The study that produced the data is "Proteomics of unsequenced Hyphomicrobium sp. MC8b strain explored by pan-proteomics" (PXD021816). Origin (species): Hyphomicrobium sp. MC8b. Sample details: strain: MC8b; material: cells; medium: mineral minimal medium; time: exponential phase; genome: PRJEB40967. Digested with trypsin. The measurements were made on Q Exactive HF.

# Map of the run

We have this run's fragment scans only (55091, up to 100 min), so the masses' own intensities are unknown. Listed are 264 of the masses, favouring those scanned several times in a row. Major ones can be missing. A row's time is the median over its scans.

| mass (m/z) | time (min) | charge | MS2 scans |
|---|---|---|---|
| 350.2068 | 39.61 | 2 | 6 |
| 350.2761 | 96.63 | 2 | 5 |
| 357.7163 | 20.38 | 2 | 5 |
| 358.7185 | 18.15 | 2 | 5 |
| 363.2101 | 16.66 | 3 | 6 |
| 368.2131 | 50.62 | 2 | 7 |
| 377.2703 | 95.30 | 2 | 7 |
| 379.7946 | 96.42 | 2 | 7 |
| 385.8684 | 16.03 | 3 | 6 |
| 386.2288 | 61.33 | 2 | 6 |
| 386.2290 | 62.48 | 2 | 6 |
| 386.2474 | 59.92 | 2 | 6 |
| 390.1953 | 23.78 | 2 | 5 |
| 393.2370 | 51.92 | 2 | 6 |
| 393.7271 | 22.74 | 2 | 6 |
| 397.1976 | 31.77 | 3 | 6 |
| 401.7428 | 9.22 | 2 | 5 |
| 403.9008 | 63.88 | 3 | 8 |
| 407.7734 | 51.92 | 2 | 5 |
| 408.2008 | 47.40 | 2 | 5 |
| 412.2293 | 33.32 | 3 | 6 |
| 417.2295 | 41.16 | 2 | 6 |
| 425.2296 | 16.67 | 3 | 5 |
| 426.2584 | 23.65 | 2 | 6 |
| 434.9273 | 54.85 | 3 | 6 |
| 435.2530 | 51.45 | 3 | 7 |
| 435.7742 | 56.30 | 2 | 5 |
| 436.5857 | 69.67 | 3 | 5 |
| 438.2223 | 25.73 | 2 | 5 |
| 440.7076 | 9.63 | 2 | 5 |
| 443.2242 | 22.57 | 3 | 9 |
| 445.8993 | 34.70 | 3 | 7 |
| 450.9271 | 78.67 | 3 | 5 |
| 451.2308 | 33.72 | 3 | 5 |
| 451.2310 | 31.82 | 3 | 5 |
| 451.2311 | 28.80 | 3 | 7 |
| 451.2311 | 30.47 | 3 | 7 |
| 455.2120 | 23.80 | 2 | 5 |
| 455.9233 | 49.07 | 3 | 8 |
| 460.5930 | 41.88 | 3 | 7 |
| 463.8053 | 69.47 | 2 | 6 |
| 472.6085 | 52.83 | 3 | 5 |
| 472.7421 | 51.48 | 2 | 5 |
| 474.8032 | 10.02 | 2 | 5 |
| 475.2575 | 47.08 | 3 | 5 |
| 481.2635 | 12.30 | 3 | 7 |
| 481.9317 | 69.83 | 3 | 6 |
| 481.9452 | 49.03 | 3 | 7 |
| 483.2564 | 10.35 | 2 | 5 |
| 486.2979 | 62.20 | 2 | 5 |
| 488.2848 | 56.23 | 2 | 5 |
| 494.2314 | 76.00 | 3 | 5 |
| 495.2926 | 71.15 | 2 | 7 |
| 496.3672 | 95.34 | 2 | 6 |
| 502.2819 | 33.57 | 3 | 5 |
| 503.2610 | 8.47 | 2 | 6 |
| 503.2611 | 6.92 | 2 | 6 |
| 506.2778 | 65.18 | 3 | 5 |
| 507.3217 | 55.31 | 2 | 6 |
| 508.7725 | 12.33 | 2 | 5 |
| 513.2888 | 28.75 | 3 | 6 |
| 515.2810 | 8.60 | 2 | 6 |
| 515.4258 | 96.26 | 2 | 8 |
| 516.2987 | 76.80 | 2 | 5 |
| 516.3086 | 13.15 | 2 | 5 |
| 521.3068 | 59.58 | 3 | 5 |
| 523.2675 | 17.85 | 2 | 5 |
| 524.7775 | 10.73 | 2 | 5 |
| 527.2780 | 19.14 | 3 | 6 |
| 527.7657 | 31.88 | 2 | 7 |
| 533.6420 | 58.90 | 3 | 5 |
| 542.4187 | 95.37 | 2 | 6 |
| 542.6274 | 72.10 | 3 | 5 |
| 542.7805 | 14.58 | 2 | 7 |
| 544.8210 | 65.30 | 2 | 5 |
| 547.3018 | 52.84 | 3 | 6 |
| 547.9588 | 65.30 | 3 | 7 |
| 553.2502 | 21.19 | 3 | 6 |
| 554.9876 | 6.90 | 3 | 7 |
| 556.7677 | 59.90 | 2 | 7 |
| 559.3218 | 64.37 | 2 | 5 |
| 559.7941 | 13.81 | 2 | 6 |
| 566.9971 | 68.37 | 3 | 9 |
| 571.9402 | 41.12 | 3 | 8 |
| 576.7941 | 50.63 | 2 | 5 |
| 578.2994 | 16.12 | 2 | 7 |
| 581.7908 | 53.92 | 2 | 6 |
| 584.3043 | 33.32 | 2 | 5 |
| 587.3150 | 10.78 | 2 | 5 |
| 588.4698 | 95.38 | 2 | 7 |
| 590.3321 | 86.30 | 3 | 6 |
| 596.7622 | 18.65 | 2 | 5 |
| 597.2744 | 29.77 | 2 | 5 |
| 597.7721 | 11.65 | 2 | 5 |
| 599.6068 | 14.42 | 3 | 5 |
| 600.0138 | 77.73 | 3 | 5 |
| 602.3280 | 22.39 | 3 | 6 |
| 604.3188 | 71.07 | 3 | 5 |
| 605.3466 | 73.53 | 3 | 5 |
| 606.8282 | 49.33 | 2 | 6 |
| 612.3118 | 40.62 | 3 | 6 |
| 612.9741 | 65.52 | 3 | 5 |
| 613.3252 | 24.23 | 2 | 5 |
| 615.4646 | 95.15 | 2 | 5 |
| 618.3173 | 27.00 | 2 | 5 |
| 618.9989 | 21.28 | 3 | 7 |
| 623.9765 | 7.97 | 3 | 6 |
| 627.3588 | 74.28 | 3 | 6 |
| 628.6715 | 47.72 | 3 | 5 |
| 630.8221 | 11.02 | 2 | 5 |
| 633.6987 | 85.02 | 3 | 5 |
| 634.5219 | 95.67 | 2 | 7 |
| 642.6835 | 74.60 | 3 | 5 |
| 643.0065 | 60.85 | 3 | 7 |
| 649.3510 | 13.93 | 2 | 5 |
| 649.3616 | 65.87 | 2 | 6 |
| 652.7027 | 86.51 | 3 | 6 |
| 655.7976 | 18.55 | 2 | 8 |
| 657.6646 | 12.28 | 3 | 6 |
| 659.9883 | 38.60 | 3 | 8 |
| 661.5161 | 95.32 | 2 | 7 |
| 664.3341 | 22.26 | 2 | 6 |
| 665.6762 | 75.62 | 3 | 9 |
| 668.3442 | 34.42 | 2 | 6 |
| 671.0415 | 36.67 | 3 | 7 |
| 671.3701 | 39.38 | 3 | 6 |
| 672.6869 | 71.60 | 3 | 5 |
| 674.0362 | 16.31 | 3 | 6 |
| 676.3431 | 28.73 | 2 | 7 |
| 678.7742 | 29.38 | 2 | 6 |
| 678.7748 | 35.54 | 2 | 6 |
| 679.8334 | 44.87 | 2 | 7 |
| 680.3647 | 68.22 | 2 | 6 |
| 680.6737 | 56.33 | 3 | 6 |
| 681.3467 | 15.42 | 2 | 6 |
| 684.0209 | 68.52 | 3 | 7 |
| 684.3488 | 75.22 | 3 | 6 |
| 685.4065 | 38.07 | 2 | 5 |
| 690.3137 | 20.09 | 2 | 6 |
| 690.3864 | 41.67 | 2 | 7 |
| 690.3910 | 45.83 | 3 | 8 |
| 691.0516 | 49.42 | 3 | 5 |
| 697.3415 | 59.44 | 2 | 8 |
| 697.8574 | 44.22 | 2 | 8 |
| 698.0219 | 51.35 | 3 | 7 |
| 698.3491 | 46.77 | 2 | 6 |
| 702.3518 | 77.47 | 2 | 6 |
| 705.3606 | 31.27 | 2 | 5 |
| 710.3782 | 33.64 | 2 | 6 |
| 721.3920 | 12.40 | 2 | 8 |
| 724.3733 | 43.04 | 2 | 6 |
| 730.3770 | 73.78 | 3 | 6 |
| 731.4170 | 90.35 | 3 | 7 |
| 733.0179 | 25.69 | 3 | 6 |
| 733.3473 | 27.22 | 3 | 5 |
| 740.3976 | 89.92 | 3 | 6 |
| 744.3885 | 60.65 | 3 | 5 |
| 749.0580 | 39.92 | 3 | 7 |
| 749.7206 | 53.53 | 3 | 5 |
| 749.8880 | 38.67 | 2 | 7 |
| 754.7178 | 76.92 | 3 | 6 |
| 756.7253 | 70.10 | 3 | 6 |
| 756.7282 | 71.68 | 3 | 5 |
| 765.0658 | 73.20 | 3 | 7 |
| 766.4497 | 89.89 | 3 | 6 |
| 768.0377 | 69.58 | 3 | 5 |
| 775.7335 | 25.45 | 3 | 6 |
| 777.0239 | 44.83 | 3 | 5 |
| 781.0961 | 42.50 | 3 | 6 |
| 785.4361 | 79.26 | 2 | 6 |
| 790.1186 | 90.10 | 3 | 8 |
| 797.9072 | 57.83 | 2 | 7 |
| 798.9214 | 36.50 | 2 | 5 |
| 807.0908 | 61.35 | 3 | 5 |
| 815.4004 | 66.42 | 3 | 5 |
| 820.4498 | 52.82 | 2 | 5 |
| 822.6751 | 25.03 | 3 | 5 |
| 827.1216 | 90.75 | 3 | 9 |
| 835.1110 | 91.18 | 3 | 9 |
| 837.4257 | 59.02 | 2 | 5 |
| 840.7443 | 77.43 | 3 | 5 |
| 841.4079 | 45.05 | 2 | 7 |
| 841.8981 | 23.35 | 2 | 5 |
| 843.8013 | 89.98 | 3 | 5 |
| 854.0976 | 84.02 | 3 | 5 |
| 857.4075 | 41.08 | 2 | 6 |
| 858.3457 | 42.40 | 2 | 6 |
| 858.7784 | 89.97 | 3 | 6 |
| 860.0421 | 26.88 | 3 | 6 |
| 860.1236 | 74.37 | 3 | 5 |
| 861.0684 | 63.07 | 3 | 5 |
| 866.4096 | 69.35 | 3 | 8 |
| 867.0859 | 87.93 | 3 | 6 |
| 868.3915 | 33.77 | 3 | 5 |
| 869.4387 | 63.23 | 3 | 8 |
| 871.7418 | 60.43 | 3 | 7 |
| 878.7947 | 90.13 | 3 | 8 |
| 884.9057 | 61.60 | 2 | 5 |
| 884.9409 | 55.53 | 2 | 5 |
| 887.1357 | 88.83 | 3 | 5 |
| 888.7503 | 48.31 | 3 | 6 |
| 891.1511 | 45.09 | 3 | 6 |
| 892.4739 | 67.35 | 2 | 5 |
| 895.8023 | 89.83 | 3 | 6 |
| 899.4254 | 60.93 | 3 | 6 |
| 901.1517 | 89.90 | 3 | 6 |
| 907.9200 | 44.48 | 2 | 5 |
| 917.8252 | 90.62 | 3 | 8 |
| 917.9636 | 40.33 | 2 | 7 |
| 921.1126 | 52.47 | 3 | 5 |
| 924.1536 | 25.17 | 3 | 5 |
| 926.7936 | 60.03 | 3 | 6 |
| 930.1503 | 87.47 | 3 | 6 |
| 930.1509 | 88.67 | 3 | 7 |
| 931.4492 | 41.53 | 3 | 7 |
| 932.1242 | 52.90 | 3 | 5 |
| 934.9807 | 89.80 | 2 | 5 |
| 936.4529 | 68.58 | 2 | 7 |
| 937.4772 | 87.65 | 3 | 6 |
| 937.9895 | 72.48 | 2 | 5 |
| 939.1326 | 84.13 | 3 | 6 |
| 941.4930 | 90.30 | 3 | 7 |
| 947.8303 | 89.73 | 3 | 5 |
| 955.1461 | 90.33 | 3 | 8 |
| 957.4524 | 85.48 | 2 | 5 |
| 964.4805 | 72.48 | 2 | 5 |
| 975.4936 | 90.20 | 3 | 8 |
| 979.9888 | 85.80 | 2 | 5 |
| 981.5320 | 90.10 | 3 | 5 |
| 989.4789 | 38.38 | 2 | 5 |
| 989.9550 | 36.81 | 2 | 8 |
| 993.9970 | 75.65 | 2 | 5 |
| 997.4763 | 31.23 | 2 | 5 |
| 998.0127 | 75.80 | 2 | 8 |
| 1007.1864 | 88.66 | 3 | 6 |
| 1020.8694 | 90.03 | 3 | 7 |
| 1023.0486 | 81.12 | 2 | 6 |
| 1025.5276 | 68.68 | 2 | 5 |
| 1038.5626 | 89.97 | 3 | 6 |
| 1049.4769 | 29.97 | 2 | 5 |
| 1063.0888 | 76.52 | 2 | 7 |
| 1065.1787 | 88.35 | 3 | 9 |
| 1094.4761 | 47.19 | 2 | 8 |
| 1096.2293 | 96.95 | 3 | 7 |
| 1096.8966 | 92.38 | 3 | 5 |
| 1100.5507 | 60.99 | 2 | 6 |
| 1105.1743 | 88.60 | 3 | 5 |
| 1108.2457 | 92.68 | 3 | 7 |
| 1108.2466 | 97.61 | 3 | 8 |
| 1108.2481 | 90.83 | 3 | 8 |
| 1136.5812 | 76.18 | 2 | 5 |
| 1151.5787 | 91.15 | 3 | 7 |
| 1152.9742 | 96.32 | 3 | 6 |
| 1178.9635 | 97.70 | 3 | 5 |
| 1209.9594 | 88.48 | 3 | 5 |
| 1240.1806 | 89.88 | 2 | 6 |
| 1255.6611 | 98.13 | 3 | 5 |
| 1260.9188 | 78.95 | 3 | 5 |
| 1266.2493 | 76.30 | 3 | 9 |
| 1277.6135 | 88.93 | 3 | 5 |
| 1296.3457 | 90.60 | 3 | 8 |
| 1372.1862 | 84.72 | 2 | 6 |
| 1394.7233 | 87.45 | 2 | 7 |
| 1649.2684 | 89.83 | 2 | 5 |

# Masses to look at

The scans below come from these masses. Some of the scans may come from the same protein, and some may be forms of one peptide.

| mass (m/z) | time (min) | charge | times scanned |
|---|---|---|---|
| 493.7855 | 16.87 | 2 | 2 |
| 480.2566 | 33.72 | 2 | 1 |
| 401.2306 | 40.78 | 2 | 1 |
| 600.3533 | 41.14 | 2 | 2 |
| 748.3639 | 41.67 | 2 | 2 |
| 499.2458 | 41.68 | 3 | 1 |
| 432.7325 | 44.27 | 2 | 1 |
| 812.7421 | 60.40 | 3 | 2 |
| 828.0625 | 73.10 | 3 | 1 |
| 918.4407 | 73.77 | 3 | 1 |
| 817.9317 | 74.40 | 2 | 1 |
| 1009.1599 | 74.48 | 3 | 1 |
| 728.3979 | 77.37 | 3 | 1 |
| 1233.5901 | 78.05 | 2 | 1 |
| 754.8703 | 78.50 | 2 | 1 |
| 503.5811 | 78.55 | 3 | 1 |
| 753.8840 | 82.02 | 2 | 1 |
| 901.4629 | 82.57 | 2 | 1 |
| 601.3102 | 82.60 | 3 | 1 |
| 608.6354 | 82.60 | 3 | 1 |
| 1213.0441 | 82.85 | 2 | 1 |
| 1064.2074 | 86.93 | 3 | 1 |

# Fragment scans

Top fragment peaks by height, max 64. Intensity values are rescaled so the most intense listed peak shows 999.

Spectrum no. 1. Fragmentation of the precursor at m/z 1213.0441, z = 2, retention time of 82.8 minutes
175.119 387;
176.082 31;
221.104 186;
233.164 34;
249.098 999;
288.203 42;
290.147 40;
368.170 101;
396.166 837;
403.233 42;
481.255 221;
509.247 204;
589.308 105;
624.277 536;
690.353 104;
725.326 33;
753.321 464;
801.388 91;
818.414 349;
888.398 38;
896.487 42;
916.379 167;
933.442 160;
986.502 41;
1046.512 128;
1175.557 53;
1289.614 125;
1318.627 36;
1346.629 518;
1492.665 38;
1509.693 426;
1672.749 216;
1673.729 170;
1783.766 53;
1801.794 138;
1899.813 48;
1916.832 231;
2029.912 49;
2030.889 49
Assignments:
- 175.119: y1
- 290.147: y2
- 403.233: y3
- 589.308: y4
- 690.353: y5
- 818.414: y6
- 933.442: y7
- 1046.512: y8
- 1175.557: y9
- 1289.614: y10
- 1346.629: y11
- 1509.693: y12
- 1672.749: y13
- 1801.794: y14
- 1916.832: y15
- 2029.912: y16
- 249.098: b2
- 396.166: b3
- 509.247: b4
- 624.277: b5
- 753.321: b6
- 916.379: b7
- 801.388: y6-NH3
- 1783.766: y14-H2O
- 1899.813: y15-NH3
- 221.104: a2
- 368.170: a3
- 481.255: a4
- 725.326: a6
Best candidate: (-17.03)-QHFIDEYYGNELDQTWLDR [near certain, 99%]

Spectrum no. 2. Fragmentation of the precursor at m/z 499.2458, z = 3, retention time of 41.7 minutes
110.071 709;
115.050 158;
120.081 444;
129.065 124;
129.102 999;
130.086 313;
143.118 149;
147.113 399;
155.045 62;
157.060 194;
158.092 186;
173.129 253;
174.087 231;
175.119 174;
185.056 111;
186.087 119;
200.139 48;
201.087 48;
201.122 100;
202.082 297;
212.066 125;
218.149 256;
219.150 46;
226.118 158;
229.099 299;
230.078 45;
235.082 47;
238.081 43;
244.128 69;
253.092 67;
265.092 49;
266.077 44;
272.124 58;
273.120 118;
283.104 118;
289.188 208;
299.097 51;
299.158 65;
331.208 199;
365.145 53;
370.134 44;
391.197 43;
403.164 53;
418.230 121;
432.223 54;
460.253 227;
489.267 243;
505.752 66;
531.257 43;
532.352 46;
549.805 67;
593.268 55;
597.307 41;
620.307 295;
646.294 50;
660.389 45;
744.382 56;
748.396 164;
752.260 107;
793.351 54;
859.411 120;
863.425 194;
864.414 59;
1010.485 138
Assignments:
- 147.113: y1
- 218.149: y2
- 289.188: y3
- 418.230: y4
- 489.267: y5
- 620.307: y6
- 748.396: y7
- 863.425: y8
- 432.223: y8++
- 505.752: y9++
- 202.082: b2
- 129.102: y1-H2O
- 130.086: y1-NH3
- 200.139: y2-H2O
- 201.122: y2-NH3
- 185.056: b2-NH3
- 299.097: b3-NH3
- 370.134: b4-NH3
- 174.087: a2
- 158.092: int NA-CO
- 186.087: int NA
- 201.087: int AE
- 244.128: int DK
- 272.124: int AEA
- 273.120: int SNA
- 391.197: int FDK
- 403.164: int MAEA
- 120.081: imm F
- 219.150: y2 M+1
Best candidate: NSNAVFDKMAEAAK [near certain, 99%]

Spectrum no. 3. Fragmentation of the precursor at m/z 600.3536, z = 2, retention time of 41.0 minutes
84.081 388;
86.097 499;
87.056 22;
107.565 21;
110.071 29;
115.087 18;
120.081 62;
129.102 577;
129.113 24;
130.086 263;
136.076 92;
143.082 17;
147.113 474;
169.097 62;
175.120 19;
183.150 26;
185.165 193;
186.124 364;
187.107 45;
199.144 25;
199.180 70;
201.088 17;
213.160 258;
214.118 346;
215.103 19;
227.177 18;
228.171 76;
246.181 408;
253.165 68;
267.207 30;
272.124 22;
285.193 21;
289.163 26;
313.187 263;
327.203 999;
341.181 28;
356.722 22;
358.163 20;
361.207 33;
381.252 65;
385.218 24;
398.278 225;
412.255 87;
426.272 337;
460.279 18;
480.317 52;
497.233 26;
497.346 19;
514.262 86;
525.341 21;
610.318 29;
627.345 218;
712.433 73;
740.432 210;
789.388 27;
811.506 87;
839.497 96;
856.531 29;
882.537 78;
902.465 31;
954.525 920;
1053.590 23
Assignments:
- 147.113: y1
- 246.181: y2
- 361.207: y3
- 460.279: y4
- 385.218: b3
- 514.262: b4
- 627.345: b5
- 740.432: b6
- 839.497: b7
- 954.525: b8
- 1053.590: b9
- 129.102: y1-H2O
- 130.086: y1-NH3
- 228.171: y2-H2O
- 253.165: b2-NH3
- 497.233: b4-NH3
- 610.318: b5-NH3
- 712.433: a6
- 811.506: a7
- 358.163: int DEI
- 84.081: imm K-NH3
- 86.097: imm L/I
- 129.113: imm R
Best candidate: IRDEIIVDVK [near certain, 99%]

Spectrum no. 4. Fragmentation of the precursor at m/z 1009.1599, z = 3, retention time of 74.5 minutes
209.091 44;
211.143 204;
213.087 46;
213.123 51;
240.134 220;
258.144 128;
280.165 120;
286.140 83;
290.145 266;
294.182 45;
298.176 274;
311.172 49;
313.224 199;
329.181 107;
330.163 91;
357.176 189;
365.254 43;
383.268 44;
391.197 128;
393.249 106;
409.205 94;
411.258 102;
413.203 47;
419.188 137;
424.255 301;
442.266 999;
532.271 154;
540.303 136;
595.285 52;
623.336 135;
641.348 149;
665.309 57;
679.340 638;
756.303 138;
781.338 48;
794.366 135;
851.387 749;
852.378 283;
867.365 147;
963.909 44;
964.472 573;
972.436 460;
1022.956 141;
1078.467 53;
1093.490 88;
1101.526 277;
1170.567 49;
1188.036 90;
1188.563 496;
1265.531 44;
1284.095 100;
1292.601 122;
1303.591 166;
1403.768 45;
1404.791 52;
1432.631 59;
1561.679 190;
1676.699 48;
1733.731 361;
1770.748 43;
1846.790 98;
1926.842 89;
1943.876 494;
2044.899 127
Assignments:
- 290.145: y2
- 419.188: y3
- 532.271: y4
- 679.340: y5
- 794.366: y6
- 851.387: y7
- 964.472: y8
- 1101.526: y9
- 1188.563: y10
- 1303.591: y11
- 1432.631: y12
- 1561.679: y13
- 781.338: y13++
- 1676.699: y14
- 1733.731: y15
- 867.365: y15++
- 1846.790: y16
- 1943.876: y17
- 972.436: y17++
- 2044.899: y18
- 1022.956: y18++
- 1292.601: y23++
- 313.224: b3
- 442.266: b4
- 1926.842: y17-NH3
- 1078.467: y19-H2O++
- 1284.095: y23-NH3++
- 424.255: b4-H2O
- 213.123: b4-NH3++
- 211.143: int PI
- 240.134: int KE-H2O
- 258.144: int KE
- 280.165: int PIS-H2O
- 286.140: int IGD
- 298.176: int PIS
- 311.172: int AKE-H2O
- 329.181: int AKE
- 330.163: int SLE
- 411.258: int PISL
- 540.303: int PISLE
- 641.348: int PISLET
Best candidate: IAKEPISLETPIGDEEDSHLGDFIEDR [near certain, 99%]

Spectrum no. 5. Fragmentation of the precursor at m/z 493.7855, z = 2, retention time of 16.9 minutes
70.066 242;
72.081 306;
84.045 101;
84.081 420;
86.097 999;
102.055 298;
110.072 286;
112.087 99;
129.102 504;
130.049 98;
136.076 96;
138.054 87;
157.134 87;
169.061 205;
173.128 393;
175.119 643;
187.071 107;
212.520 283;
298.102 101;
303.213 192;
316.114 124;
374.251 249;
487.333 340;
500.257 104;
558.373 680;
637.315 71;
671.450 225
Assignments:
- 175.119: y1
- 303.213: y2
- 374.251: y3
- 487.333: y4
- 558.373: y5
- 671.450: y6
- 187.071: b2
- 316.114: b3
- 169.061: b2-H2O
- 298.102: b3-H2O
- 102.055: a1
- 84.045: imm E-H2O
- 84.081: imm K-NH3
- 86.097: imm L/I
- 112.087: imm R-NH3
Best candidate: EGEIAIAKR [near certain, 99%]

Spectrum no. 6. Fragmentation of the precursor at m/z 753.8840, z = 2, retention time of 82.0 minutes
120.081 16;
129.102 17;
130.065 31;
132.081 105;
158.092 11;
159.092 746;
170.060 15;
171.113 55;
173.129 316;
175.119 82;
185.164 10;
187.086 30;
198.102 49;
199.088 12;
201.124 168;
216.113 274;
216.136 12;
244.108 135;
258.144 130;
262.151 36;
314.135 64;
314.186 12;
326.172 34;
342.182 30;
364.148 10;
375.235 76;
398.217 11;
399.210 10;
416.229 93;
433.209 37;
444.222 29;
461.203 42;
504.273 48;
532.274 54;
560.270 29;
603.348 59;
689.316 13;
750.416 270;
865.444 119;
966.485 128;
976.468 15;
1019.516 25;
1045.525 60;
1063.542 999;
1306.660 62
Assignments:
- 175.119: y1
- 262.151: y2
- 375.235: y3
- 504.273: y4
- 603.348: y5
- 750.416: y6
- 865.444: y7
- 966.485: y8
- 1063.542: y9
- 532.274: y9++
- 201.124: b2
- 258.144: b3
- 444.222: b4
- 158.092: y1-NH3
- 1045.525: y9-H2O
- 173.129: a2
- 416.229: a4
- 171.113: int LG
- 216.113: int GW-CO
- 244.108: int GW
- 314.135: int PTD
- 364.148: int TDF
- 461.203: int PTDF
- 560.270: int PTDFV
- 689.316: int PTDFVE
- 120.081: imm F
- 159.092: imm W
Best candidate: SLGWPTDFVELSR [near certain, 99%]

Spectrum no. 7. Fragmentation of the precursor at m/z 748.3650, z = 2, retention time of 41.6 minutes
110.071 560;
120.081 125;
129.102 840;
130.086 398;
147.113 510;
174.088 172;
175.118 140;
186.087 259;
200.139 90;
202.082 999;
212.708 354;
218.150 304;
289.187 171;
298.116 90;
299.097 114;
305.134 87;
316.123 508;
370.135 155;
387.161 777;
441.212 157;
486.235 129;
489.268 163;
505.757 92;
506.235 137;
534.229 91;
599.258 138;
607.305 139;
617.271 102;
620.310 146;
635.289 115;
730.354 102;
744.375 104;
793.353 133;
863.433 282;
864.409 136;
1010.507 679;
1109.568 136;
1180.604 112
The same neutral mass as scan 2, in a different charge state and at about the same time. Shared peaks include scan 2's b2, y1, y2, y3, y5, y6, y8 and y9++.
Assignments:
- 147.113: y1
- 218.150: y2
- 289.187: y3
- 489.268: y5
- 620.310: y6
- 863.433: y8
- 1010.507: y9
- 505.757: y9++
- 1109.568: y10
- 1180.604: y11
- 202.082: b2
- 316.123: b3
- 387.161: b4
- 486.235: b5
- 129.102: y1-H2O
- 130.086: y1-NH3
- 200.139: y2-H2O
- 298.116: b3-H2O
- 299.097: b3-NH3
- 370.135: b4-NH3
- 174.088: a2
- 186.087: int NA
- 120.081: imm F
Best candidate: NSNAVFDKMAEAAK [near certain, 99%]

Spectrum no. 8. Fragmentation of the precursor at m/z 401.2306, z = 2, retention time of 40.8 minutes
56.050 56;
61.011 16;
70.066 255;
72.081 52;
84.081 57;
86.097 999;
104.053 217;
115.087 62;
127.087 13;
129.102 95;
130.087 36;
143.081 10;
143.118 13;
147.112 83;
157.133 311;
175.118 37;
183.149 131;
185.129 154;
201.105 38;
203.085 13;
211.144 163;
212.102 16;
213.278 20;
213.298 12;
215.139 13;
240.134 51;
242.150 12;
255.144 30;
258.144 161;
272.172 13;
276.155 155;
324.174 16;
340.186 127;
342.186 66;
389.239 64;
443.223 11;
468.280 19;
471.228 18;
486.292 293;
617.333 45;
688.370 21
Assignments:
- 147.112: y1
- 276.155: y2
- 389.239: y3
- 486.292: y4
- 617.333: y5
- 688.370: y6
- 185.129: b2
- 129.102: y1-H2O
- 130.087: y1-NH3
- 258.144: y2-H2O
- 468.280: y4-H2O
- 157.133: a2
- 183.149: int PL-CO
- 203.085: int AM
- 211.144: int PL
- 340.186: int PLE
- 342.186: int MPL
- 471.228: int MPLE
- 70.066: imm P
- 84.081: imm K-NH3
- 86.097: imm L/I
- 104.053: imm M
Best candidate: LAMPLEK [near certain, 99%]

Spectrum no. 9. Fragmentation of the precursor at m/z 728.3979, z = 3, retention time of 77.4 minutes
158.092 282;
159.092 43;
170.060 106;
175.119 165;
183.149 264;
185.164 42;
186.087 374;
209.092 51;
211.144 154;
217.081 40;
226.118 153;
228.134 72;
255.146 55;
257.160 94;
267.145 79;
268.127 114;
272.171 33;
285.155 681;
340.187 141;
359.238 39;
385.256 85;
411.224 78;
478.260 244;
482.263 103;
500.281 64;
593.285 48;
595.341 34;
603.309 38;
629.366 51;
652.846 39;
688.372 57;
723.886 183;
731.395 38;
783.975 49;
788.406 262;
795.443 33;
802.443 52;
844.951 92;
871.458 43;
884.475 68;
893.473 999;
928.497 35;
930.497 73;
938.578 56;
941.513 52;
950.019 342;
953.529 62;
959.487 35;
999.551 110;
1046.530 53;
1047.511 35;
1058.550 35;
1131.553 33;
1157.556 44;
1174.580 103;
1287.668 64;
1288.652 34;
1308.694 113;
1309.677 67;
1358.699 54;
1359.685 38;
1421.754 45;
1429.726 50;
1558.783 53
Assignments:
- 175.119: y1
- 478.260: y4
- 593.285: y5
- 652.846: y11++
- 688.372: y12++
- 723.886: y13++
- 788.406: y14++
- 844.951: y15++
- 893.473: y16++
- 950.019: y17++
- 999.551: y18++
- 186.087: b2
- 285.155: b3
- 959.487: y8-NH3
- 1046.530: y9-NH3
- 1174.580: y10-NH3
- 1287.668: y11-NH3
- 1358.699: y12-NH3
- 1429.726: y13-NH3
- 1558.783: y14-NH3
- 884.475: y16-H2O++
- 941.513: y17-NH3++
- 267.145: b3-H2O
- 268.127: b3-NH3
- 158.092: a2
- 257.160: a3
- 183.149: int LP-CO
- 211.144: int LP
- 217.081: int DT
- 228.134: int NL
- 340.187: int PIE
- 411.224: int PIEA
- 482.263: int PIEAA
- 595.341: int PIEAAI
Best candidate: NAVLPIEAAIQSNLRDTTTR [near certain, 99%]

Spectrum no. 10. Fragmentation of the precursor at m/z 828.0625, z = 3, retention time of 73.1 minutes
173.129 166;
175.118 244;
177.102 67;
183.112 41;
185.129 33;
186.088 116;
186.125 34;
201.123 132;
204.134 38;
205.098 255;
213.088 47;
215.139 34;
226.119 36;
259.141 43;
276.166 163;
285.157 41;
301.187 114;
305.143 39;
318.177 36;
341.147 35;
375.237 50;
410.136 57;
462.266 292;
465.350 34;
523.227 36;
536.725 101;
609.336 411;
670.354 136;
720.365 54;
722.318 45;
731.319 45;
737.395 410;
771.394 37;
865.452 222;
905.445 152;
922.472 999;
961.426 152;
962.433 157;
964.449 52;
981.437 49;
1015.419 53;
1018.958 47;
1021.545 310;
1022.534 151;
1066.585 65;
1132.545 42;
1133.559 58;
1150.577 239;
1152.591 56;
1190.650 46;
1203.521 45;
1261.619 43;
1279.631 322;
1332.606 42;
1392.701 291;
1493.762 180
Assignments:
- 175.118: y1
- 276.166: y2
- 375.237: y3
- 462.266: y4
- 609.336: y5
- 737.395: y6
- 865.452: y7
- 922.472: y8
- 1021.545: y9
- 1150.577: y10
- 1279.631: y11
- 1392.701: y12
- 1493.762: y13
- 205.098: b2
- 318.177: b3
- 1332.606: b12
- 731.319: b13++
- 259.141: y2-NH3
- 720.365: y6-NH3
- 905.445: y8-NH3
- 1133.559: y10-NH3
- 1261.619: y11-H2O
- 536.725: b10-H2O++
- 722.318: b13-H2O++
- 177.102: a2
- 173.129: int VT-CO
- 183.112: int VT-H2O
- 186.088: int GQ
- 201.123: int VT
- 215.139: int TL
- 285.157: int VGQ
Best candidate: FGIGM(+15.99)NTDHTLEEVGQQFSVTR [near certain, 99%]

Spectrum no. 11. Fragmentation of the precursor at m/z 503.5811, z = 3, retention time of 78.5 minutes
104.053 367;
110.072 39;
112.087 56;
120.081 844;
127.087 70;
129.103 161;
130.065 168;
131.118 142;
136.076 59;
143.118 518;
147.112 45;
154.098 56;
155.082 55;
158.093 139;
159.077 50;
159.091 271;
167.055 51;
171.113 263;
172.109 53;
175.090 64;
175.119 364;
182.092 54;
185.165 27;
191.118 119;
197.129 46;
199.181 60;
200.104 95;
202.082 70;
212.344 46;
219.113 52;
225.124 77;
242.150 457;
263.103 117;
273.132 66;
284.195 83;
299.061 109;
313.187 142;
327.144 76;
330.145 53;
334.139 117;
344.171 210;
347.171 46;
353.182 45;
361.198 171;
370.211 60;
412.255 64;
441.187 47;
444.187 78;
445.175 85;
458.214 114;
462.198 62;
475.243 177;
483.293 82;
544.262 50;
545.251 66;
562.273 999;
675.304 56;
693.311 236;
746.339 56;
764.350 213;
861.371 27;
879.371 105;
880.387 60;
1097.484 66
Assignments:
- 175.119: y1
- 361.198: y2
- 475.243: y3
- 562.273: y4
- 693.311: y5
- 764.350: y6
- 879.371: y7
- 1097.484: y9
- 171.113: b2
- 284.195: b3
- 412.255: b4
- 483.293: b5
- 158.093: y1-NH3
- 344.171: y2-NH3
- 458.214: y3-NH3
- 544.262: y4-H2O
- 545.251: y4-NH3
- 675.304: y5-H2O
- 746.339: y6-H2O
- 861.371: y7-H2O
- 143.118: a2
- 172.109: int QA-CO
- 191.118: int AF-CO
- 200.104: int QA
- 202.082: int SN
- 219.113: int AF
- 242.150: int IQ
- 263.103: int FD
- 313.187: int IQA
- 334.139: int AFD
- 347.171: int QAF
- 462.198: int QAFD
- 104.053: imm M
- 112.087: imm R-NH3
- 120.081: imm F
- 159.091: imm W
Best candidate: AVIQAFDAMSNWR [near certain, 99%]

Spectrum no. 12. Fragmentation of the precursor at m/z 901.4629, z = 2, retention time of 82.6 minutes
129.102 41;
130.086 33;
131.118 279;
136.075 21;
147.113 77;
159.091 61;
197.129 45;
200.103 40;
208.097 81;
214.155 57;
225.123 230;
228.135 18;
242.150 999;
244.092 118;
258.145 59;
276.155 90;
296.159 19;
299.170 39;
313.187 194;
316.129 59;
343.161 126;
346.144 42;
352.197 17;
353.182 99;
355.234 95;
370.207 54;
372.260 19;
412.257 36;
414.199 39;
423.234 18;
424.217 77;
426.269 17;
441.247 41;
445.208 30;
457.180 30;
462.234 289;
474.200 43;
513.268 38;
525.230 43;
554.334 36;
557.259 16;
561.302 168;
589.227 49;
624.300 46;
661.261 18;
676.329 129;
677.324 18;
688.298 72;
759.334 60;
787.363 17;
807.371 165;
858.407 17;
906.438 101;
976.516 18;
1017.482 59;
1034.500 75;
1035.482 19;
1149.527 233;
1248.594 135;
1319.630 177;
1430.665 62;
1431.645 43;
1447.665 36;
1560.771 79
Assignments:
- 147.113: y1
- 276.155: y2
- 462.234: y3
- 561.302: y4
- 676.329: y5
- 807.371: y6
- 906.438: y7
- 1034.500: y8
- 1149.527: y9
- 1248.594: y10
- 1319.630: y11
- 1560.771: y13
- 242.150: b2
- 355.234: b3
- 554.334: b5
- 129.102: y1-H2O
- 130.086: y1-NH3
- 258.145: y2-H2O
- 445.208: y3-NH3
- 1430.665: y12-NH3
- 225.123: b2-NH3
- 214.155: a2
- 200.103: int QA
- 228.135: int QV
- 244.092: int DQ
- 299.170: int QAV
- 313.187: int LQA
- 316.129: int WE
- 343.161: int VDQ
- 346.144: int VMD
- 370.207: int QLQ
- 412.257: int LQAV
- 414.199: int QAVD
- 441.247: int QLQA
- 474.200: int DQVM
- 159.091: imm W
Best candidate: LQLQAVDQVMDVWEK [near certain, 99%]

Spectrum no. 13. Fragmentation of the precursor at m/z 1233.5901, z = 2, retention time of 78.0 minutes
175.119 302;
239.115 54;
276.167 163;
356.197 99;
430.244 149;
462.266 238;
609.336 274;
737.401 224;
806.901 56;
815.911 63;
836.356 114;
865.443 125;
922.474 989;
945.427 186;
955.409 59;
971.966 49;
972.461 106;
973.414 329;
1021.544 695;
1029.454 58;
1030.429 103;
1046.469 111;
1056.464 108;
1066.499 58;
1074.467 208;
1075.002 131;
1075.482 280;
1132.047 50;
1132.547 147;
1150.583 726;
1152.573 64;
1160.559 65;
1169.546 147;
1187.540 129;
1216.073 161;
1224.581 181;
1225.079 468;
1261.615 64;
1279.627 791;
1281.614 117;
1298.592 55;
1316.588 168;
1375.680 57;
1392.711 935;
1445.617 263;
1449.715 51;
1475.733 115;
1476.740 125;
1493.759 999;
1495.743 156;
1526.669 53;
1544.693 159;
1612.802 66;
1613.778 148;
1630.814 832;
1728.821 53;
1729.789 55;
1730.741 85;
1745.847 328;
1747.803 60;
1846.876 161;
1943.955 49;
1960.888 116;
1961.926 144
Against scan 10, the neutral mass is about 16.00 Da lighter. The peaks in common include that scan's y6, y7, y8, y9, y10, y11, y12 and y13. Moved by the same mass: that scan's b12 to 1316.588.
Assignments:
- 175.119: y1
- 276.167: y2
- 462.266: y4
- 609.336: y5
- 737.401: y6
- 865.443: y7
- 922.474: y8
- 1021.544: y9
- 1150.583: y10
- 1279.627: y11
- 1392.711: y12
- 1493.759: y13
- 1630.814: y14
- 815.911: y14++
- 1745.847: y15
- 1846.876: y16
- 1075.002: y19++
- 836.356: b8
- 973.414: b9
- 1074.467: b10
- 1187.540: b11
- 1316.588: b12
- 1445.617: b13
- 1544.693: b14
- 1729.789: b16
- 1046.469: b19++
- 1261.615: y11-H2O
- 1375.680: y12-NH3
- 1475.733: y13-H2O
- 1476.740: y13-NH3
- 1612.802: y14-H2O
- 1613.778: y14-NH3
- 806.901: y14-H2O++
- 1728.821: y15-NH3
- 971.966: y17-H2O++
- 972.461: y17-NH3++
- 1066.499: y19-NH3++
- 955.409: b9-H2O
- 1056.464: b10-H2O
- 1169.546: b11-H2O
- 1298.592: b12-H2O
- 945.427: a9
- 1224.581: precursor-H2O++
- 1225.079: precursor-NH3++
- 239.115: int HT
Best candidate: FGIGMNTDHTLEEVGQQFSVTR [near certain, 99%]

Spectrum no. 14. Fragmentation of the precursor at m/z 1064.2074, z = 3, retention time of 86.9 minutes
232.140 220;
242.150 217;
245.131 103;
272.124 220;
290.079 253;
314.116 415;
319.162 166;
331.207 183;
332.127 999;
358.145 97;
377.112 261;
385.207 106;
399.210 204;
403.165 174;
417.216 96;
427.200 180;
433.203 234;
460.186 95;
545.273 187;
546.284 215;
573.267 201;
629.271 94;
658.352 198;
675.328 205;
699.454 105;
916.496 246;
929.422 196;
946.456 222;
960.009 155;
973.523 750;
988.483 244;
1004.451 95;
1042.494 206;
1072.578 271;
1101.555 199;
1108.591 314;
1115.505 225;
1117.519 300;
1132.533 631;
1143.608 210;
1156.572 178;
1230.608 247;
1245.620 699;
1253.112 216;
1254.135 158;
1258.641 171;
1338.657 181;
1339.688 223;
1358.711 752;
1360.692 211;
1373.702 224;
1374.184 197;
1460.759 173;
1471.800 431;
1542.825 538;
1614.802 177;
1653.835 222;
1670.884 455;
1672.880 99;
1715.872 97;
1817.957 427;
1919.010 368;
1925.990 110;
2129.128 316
Assignments:
- 319.162: y3
- 433.203: y4
- 546.284: y5
- 675.328: y6
- 946.456: y8
- 1132.533: y9
- 1245.620: y10
- 1358.711: y11
- 1471.800: y12
- 1542.825: y13
- 1670.884: y14
- 1817.957: y15
- 1919.010: y16
- 960.009: y16++
- 2129.128: y18
- 1108.591: y19++
- 1253.112: y21++
- 1373.702: y24++
- 332.127: b3
- 573.267: b6
- 1258.641: b22++
- 929.422: y8-NH3
- 1115.505: y9-NH3
- 1653.835: y14-NH3
- 314.116: b3-H2O
- 427.200: b4-H2O
- 545.273: a6
- 242.150: int IAG
- 245.131: int MI
- 290.079: int C(+57.02)E
- 377.112: int C(+57.02)ES
- 403.165: int LC(+57.02)E
- 460.186: int GLC(+57.02)E
- 658.352: int PLTFQA
Best candidate: EAMIAGLC(+57.02)ESPLTFQAIIIWRDELNDGK [near certain, 99%]

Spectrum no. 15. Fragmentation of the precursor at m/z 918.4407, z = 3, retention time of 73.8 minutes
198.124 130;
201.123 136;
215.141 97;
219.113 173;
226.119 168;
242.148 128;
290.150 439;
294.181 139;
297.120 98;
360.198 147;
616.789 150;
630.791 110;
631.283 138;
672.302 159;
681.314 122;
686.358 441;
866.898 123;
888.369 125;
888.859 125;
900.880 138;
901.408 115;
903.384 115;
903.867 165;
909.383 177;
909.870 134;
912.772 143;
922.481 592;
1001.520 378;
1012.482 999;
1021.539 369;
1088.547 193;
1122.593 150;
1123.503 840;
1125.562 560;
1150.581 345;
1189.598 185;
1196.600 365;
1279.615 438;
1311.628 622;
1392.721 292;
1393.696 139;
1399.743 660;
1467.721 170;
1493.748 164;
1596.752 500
Compared with scan 13, the neutral mass is about 287.13 Da heavier. Recurring here: scan 13's y8, y9, y10, y11, y12 and y13. Shifted by that mass: that scan's b8 to 1123.503 (b10 here).
Assignments:
- 922.481: y8
- 1021.539: y9
- 1150.581: y10
- 1279.615: y11
- 1392.721: y12
- 1493.748: y13
- 1311.628: y23++
- 1123.503: b10
- 630.791: b11++
- 681.314: b12++
- 866.898: b15++
- 360.198: y6-H2O++
- 672.302: b12-H2O++
- 912.772: precursor-NH3+++
Best candidate: MRFGIGMNTDHTLEEVGQQFSVTR [very likely, 90%]

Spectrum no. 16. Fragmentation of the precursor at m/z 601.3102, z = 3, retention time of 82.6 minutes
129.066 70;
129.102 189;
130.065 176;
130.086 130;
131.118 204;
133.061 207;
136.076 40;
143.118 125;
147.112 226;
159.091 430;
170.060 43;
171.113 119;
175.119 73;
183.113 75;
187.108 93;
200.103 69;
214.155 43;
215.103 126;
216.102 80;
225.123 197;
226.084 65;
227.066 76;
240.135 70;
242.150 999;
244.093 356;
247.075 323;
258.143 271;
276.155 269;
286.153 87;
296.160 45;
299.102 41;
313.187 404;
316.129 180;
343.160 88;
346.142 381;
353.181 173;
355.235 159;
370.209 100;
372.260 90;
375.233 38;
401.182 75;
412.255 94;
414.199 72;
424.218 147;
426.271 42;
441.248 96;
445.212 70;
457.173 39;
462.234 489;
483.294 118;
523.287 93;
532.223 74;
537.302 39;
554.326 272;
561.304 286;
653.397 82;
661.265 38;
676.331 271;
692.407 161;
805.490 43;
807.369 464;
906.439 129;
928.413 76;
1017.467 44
The same neutral mass as scan 12, in a different charge state and at about the same time. The peaks in common include that scan's b5, y1, y2, y3, y4, y5, y6 and y7.
Assignments:
- 147.112: y1
- 276.155: y2
- 462.234: y3
- 561.304: y4
- 676.331: y5
- 807.369: y6
- 906.439: y7
- 242.150: b2
- 355.235: b3
- 483.294: b4
- 554.326: b5
- 653.397: b6
- 129.102: y1-H2O
- 130.086: y1-NH3
- 258.143: y2-H2O
- 445.212: y3-NH3
- 1017.467: y8-NH3
- 225.123: b2-NH3
- 537.302: b5-NH3
- 214.155: a2
- 143.118: int AV-CO
- 171.113: int AV
- 187.108: int VD-CO
- 200.103: int QA
- 215.103: int VD
- 244.093: int DQ
- 247.075: int MD
- 286.153: int VW
- 313.187: int LQA
- 316.129: int WE
- 343.160: int VDQ
- 346.142: int VMD
- 370.209: int QLQ
- 401.182: int DVW
- 412.255: int LQAV
- 414.199: int QAVD
- 441.248: int QLQA
- 532.223: int MDVW
- 159.091: imm W
Best candidate: LQLQAVDQVMDVWEK [near certain, 99%]

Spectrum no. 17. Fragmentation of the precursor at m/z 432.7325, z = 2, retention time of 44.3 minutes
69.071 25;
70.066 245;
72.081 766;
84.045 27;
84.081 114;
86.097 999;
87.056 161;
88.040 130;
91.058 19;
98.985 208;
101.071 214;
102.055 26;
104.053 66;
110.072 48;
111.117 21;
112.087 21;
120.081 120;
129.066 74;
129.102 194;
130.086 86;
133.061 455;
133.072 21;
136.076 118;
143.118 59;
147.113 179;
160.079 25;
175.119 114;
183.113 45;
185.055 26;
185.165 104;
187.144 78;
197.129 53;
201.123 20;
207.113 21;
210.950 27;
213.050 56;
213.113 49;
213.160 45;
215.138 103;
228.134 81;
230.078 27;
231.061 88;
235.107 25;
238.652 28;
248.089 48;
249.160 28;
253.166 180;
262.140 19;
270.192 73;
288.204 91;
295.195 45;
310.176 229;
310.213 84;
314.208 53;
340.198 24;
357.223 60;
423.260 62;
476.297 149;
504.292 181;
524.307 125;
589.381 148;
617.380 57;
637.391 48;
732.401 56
Assignments:
- 133.061: y1
- 248.089: y2
- 270.192: b2
- 357.223: b3
- 504.292: b4
- 617.380: b5
- 732.401: b6
- 230.078: y2-H2O
- 231.061: y2-NH3
- 253.166: b2-NH3
- 340.198: b3-NH3
- 476.297: a4
- 589.381: a5
- 86.097: imm L/I
- 87.056: imm N
- 88.040: imm D
- 112.087: imm R-NH3
- 120.081: imm F
Best candidate: LRSFLDN [near certain, 98%]

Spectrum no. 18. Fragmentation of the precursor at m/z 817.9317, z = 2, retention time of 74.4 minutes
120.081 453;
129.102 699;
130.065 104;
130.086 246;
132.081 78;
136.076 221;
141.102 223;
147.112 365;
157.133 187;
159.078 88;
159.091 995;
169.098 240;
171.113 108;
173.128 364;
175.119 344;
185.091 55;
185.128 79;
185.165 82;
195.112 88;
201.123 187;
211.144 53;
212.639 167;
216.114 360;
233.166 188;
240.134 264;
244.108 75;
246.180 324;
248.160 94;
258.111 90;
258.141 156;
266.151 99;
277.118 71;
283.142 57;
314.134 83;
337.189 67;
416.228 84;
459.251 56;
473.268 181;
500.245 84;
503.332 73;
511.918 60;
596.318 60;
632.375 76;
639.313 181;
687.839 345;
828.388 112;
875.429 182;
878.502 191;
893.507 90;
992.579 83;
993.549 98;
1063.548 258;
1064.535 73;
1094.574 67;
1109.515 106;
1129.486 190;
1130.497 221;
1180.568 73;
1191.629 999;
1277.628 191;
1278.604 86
Against scan 6, the neutral mass is about 128.10 Da heavier. The peaks in common include scan 6's b2 and b3. Moved by the same mass: scan 6's y3 to 503.332 (y4 here), y4 to 632.375 (y5 here), y6 to 878.502 (y7 here), y7 to 993.549 (y8 here), y8 to 1094.574 (y9 here).
Assignments:
- 147.112: y1
- 503.332: y4
- 632.375: y5
- 878.502: y7
- 993.549: y8
- 1094.574: y9
- 1191.629: y10
- 596.318: y10++
- 201.123: b2
- 258.141: b3
- 129.102: y1-H2O
- 130.086: y1-NH3
- 240.134: b3-H2O
- 173.128: a2
- 314.134: int PTD
- 120.081: imm F
- 159.091: imm W
Best candidate: SLGWPTDFVELSRK [near certain, 99%]

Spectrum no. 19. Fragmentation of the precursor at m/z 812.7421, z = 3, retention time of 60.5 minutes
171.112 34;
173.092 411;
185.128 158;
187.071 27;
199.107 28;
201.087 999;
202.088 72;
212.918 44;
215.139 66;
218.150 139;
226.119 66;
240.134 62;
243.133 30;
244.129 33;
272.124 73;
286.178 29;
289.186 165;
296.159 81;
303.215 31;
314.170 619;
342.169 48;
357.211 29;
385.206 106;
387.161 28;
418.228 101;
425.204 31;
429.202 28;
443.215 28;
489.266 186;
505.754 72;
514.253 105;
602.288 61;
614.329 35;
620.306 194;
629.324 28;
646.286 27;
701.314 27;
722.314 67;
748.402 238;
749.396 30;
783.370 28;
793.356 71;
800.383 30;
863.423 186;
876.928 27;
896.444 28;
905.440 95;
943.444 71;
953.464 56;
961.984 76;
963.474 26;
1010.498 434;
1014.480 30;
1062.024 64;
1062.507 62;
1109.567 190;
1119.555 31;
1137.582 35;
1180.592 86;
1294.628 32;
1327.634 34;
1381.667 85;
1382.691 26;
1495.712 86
Relative to scan 2, the neutral mass is about 940.49 Da heavier. Recurring here: that scan's y2, y3, y4, y5, y6, y7, y8 and y9++.
Assignments:
- 218.150: y2
- 289.186: y3
- 418.228: y4
- 489.266: y5
- 620.306: y6
- 748.402: y7
- 863.423: y8
- 1010.498: y9
- 505.754: y9++
- 1109.567: y10
- 1180.592: y11
- 1294.628: y12
- 1381.667: y13
- 1495.712: y14
- 876.928: y16++
- 905.440: y17++
- 961.984: y18++
- 1062.024: y20++
- 201.087: b2
- 314.170: b3
- 385.206: b4
- 514.253: b5
- 1327.634: b13
- 602.288: y6-H2O
- 896.444: y17-H2O++
- 953.464: y18-NH3++
- 296.159: b3-H2O
- 173.092: a2
- 286.178: a3
- 357.211: a4
- 171.112: int LG
- 185.128: int LA
- 187.071: int GE
- 215.139: int EL-CO
- 243.133: int EL
- 244.129: int DK
- 272.124: int AEA
- 387.161: int NSNA
- 443.215: int ELAE
- 202.088: b2 M+1
Best candidate: AELAELGEKNSNAVFDKMAEAAK [near certain, 99%]

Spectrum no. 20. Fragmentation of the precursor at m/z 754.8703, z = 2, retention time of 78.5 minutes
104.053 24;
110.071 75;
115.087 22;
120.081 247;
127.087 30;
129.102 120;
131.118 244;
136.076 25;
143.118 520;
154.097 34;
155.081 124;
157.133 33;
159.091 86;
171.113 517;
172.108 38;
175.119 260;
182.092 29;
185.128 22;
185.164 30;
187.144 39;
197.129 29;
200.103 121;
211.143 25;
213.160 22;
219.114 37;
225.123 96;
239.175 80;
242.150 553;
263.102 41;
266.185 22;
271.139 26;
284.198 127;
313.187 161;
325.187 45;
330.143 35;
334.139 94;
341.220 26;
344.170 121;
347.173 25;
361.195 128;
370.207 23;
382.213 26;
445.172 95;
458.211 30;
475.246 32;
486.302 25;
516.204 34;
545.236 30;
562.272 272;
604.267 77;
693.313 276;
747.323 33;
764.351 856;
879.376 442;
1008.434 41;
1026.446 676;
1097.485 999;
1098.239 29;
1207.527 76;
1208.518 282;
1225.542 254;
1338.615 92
The same neutral mass as scan 11, in a different charge state and at about the same time. Shared peaks include that scan's y1, y2, y3, y4, y5, y6, y7 and y9.
Assignments:
- 175.119: y1
- 361.195: y2
- 475.246: y3
- 562.272: y4
- 693.313: y5
- 764.351: y6
- 879.376: y7
- 1026.446: y8
- 1097.485: y9
- 1225.542: y10
- 1338.615: y11
- 171.113: b2
- 284.198: b3
- 344.170: y2-NH3
- 458.211: y3-NH3
- 747.323: y6-NH3
- 1008.434: y8-H2O
- 1207.527: y10-H2O
- 1208.518: y10-NH3
- 604.267: y10-H2O++
- 266.185: b3-H2O
- 143.118: a2
- 172.108: int QA-CO
- 185.164: int VI-CO
- 200.103: int QA
- 213.160: int VI
- 219.114: int AF
- 242.150: int IQ
- 263.102: int FD
- 313.187: int IQA
- 334.139: int AFD
- 341.220: int VIQ
- 347.173: int QAF
- 104.053: imm M
- 120.081: imm F
- 159.091: imm W
Best candidate: AVIQAFDAMSNWR [near certain, 99%]

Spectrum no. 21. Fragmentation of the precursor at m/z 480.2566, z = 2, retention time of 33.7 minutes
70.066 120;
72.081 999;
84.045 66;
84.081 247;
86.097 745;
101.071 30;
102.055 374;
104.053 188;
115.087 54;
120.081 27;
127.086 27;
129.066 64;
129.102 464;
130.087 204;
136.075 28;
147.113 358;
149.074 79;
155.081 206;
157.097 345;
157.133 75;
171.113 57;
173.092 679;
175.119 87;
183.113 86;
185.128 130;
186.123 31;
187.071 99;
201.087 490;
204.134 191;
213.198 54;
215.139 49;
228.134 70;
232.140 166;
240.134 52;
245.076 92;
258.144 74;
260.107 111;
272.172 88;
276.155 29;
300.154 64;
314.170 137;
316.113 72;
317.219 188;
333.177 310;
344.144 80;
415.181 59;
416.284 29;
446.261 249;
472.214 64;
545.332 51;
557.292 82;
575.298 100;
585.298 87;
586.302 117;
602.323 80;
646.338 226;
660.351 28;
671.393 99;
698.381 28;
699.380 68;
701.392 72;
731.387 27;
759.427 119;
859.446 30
Assignments:
- 147.113: y1
- 276.155: y2
- 333.177: y3
- 446.261: y4
- 575.298: y5
- 646.338: y6
- 759.427: y7
- 201.087: b2
- 314.170: b3
- 129.102: y1-H2O
- 130.087: y1-NH3
- 258.144: y2-H2O
- 557.292: y5-H2O
- 173.092: a2
- 300.154: int ELG
- 84.045: imm E-H2O
- 84.081: imm K-NH3
- 86.097: imm L/I
- 102.055: imm E
Best candidate: AELAELGEK [near certain, 99%]

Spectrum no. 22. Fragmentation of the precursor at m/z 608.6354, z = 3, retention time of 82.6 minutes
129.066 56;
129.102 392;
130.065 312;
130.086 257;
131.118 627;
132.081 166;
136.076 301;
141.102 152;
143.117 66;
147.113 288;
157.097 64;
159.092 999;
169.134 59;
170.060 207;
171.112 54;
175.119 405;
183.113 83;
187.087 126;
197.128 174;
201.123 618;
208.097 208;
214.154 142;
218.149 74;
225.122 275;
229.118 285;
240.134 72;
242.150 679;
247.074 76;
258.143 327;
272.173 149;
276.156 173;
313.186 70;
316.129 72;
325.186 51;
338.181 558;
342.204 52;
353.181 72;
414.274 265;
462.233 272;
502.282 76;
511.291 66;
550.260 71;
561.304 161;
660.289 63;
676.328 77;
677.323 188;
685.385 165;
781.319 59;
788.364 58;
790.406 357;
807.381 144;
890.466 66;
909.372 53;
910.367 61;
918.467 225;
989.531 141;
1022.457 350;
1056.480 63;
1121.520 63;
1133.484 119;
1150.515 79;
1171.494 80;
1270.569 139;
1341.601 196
Relative to scan 12, this peptide measures about 21.97 Da heavier. Shared peaks include scan 12's b2, y1, y2, y3, y4, y5 and y6. Shifted by that mass: scan 12's y9 to 1171.494, y10 to 1270.569, y11 to 1341.601.
Assignments:
- 147.113: y1
- 276.156: y2
- 462.233: y3
- 561.304: y4
- 676.328: y5
- 807.381: y6
- 1171.494: y9
- 1270.569: y10
- 1341.601: y11
- 242.150: b2
- 790.406: b7
- 918.467: b8
- 129.102: y1-H2O
- 130.086: y1-NH3
- 258.143: y2-H2O
- 225.122: b2-NH3
- 214.154: a2
- 890.466: a8
- 313.186: int LQA
- 159.092: imm W
Best candidate: LQLQAVDQVMDVWEK and a sodium ion in place of a proton (+21.982 Da), position not fixed by the fragments [very likely, 90%]

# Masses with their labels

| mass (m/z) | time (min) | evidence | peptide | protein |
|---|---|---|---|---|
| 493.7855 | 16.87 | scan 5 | EGEIAIAKR | rpoD |
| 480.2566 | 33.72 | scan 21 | AELAELGEK | a variant or close relative of Phasin domain-containing protein (N0B943) |
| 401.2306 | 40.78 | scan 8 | LAMPLEK | rpoD |
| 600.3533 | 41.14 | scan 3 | IRDEIIVDVK | rpoD |
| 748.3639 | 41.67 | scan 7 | NSNAVFDKMAEAAK | Phasin domain-containing protein (N0B943) |
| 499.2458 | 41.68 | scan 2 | NSNAVFDKMAEAAK | Phasin domain-containing protein (N0B943) |
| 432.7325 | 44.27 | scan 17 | LRSFLDN | rpoD |
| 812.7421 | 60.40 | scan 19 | AELAELGEKNSNAVFDKMAEAAK | a variant or close relative of Phasin domain-containing protein (N0B943) |
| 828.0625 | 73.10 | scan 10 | FGIGM(+15.99)NTDHTLEEVGQQFSVTR | rpoD |
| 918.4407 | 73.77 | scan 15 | MRFGIGMNTDHTLEEVGQQFSVTR | rpoD |
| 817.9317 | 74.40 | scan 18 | SLGWPTDFVELSRK | Phasin domain-containing protein (N0B943) |
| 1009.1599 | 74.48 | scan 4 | IAKEPISLETPIGDEEDSHLGDFIEDR | rpoD |
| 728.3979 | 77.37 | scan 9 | NAVLPIEAAIQSNLRDTTTR | rpoD |
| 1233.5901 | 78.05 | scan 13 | FGIGMNTDHTLEEVGQQFSVTR | rpoD |
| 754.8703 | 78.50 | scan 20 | AVIQAFDAMSNWR | Phasin domain-containing protein (N0B943) |
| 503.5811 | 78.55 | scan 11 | AVIQAFDAMSNWR | Phasin domain-containing protein (N0B943) |
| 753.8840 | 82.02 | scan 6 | SLGWPTDFVELSR | Phasin domain-containing protein (N0B943) |
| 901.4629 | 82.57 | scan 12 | LQLQAVDQVMDVWEK | Phasin domain-containing protein (N0B943) |
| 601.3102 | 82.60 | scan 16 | LQLQAVDQVMDVWEK | Phasin domain-containing protein (N0B943) |
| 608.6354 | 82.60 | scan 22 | LQLQAVDQVMDVWEK with a sodium ion in place of a proton (+21.982 Da) (unlocalised) | Phasin domain-containing protein (N0B943) |
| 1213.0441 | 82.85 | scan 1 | (-17.03)-QHFIDEYYGNELDQTWLDR | rpoD |
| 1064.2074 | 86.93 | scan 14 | EAMIAGLC(+57.02)ESPLTFQAIIIWRDELNDGK | rpoD |

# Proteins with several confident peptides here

- Scans 1, 3, 4, 5, 8, 9, 10, 13, 14, 15 and 17: 10 peptides of RNA polymerase sigma factor RpoD (rpoD, A0A1I7NWS9, Hyphomicrobium facile). These scans cover residues 147-155, 161-188, 294-303, 345-363, 532-538, 545-591, 606-629 and 652-658 of its 658 residues.
- Scans 2, 6, 7, 11, 12, 16, 18, 19, 20, 21 and 22: 7 peptides of Phasin domain-containing protein (HYPDE_24398, N0B943, Hyphomicrobium denitrificans) or of its close relatives.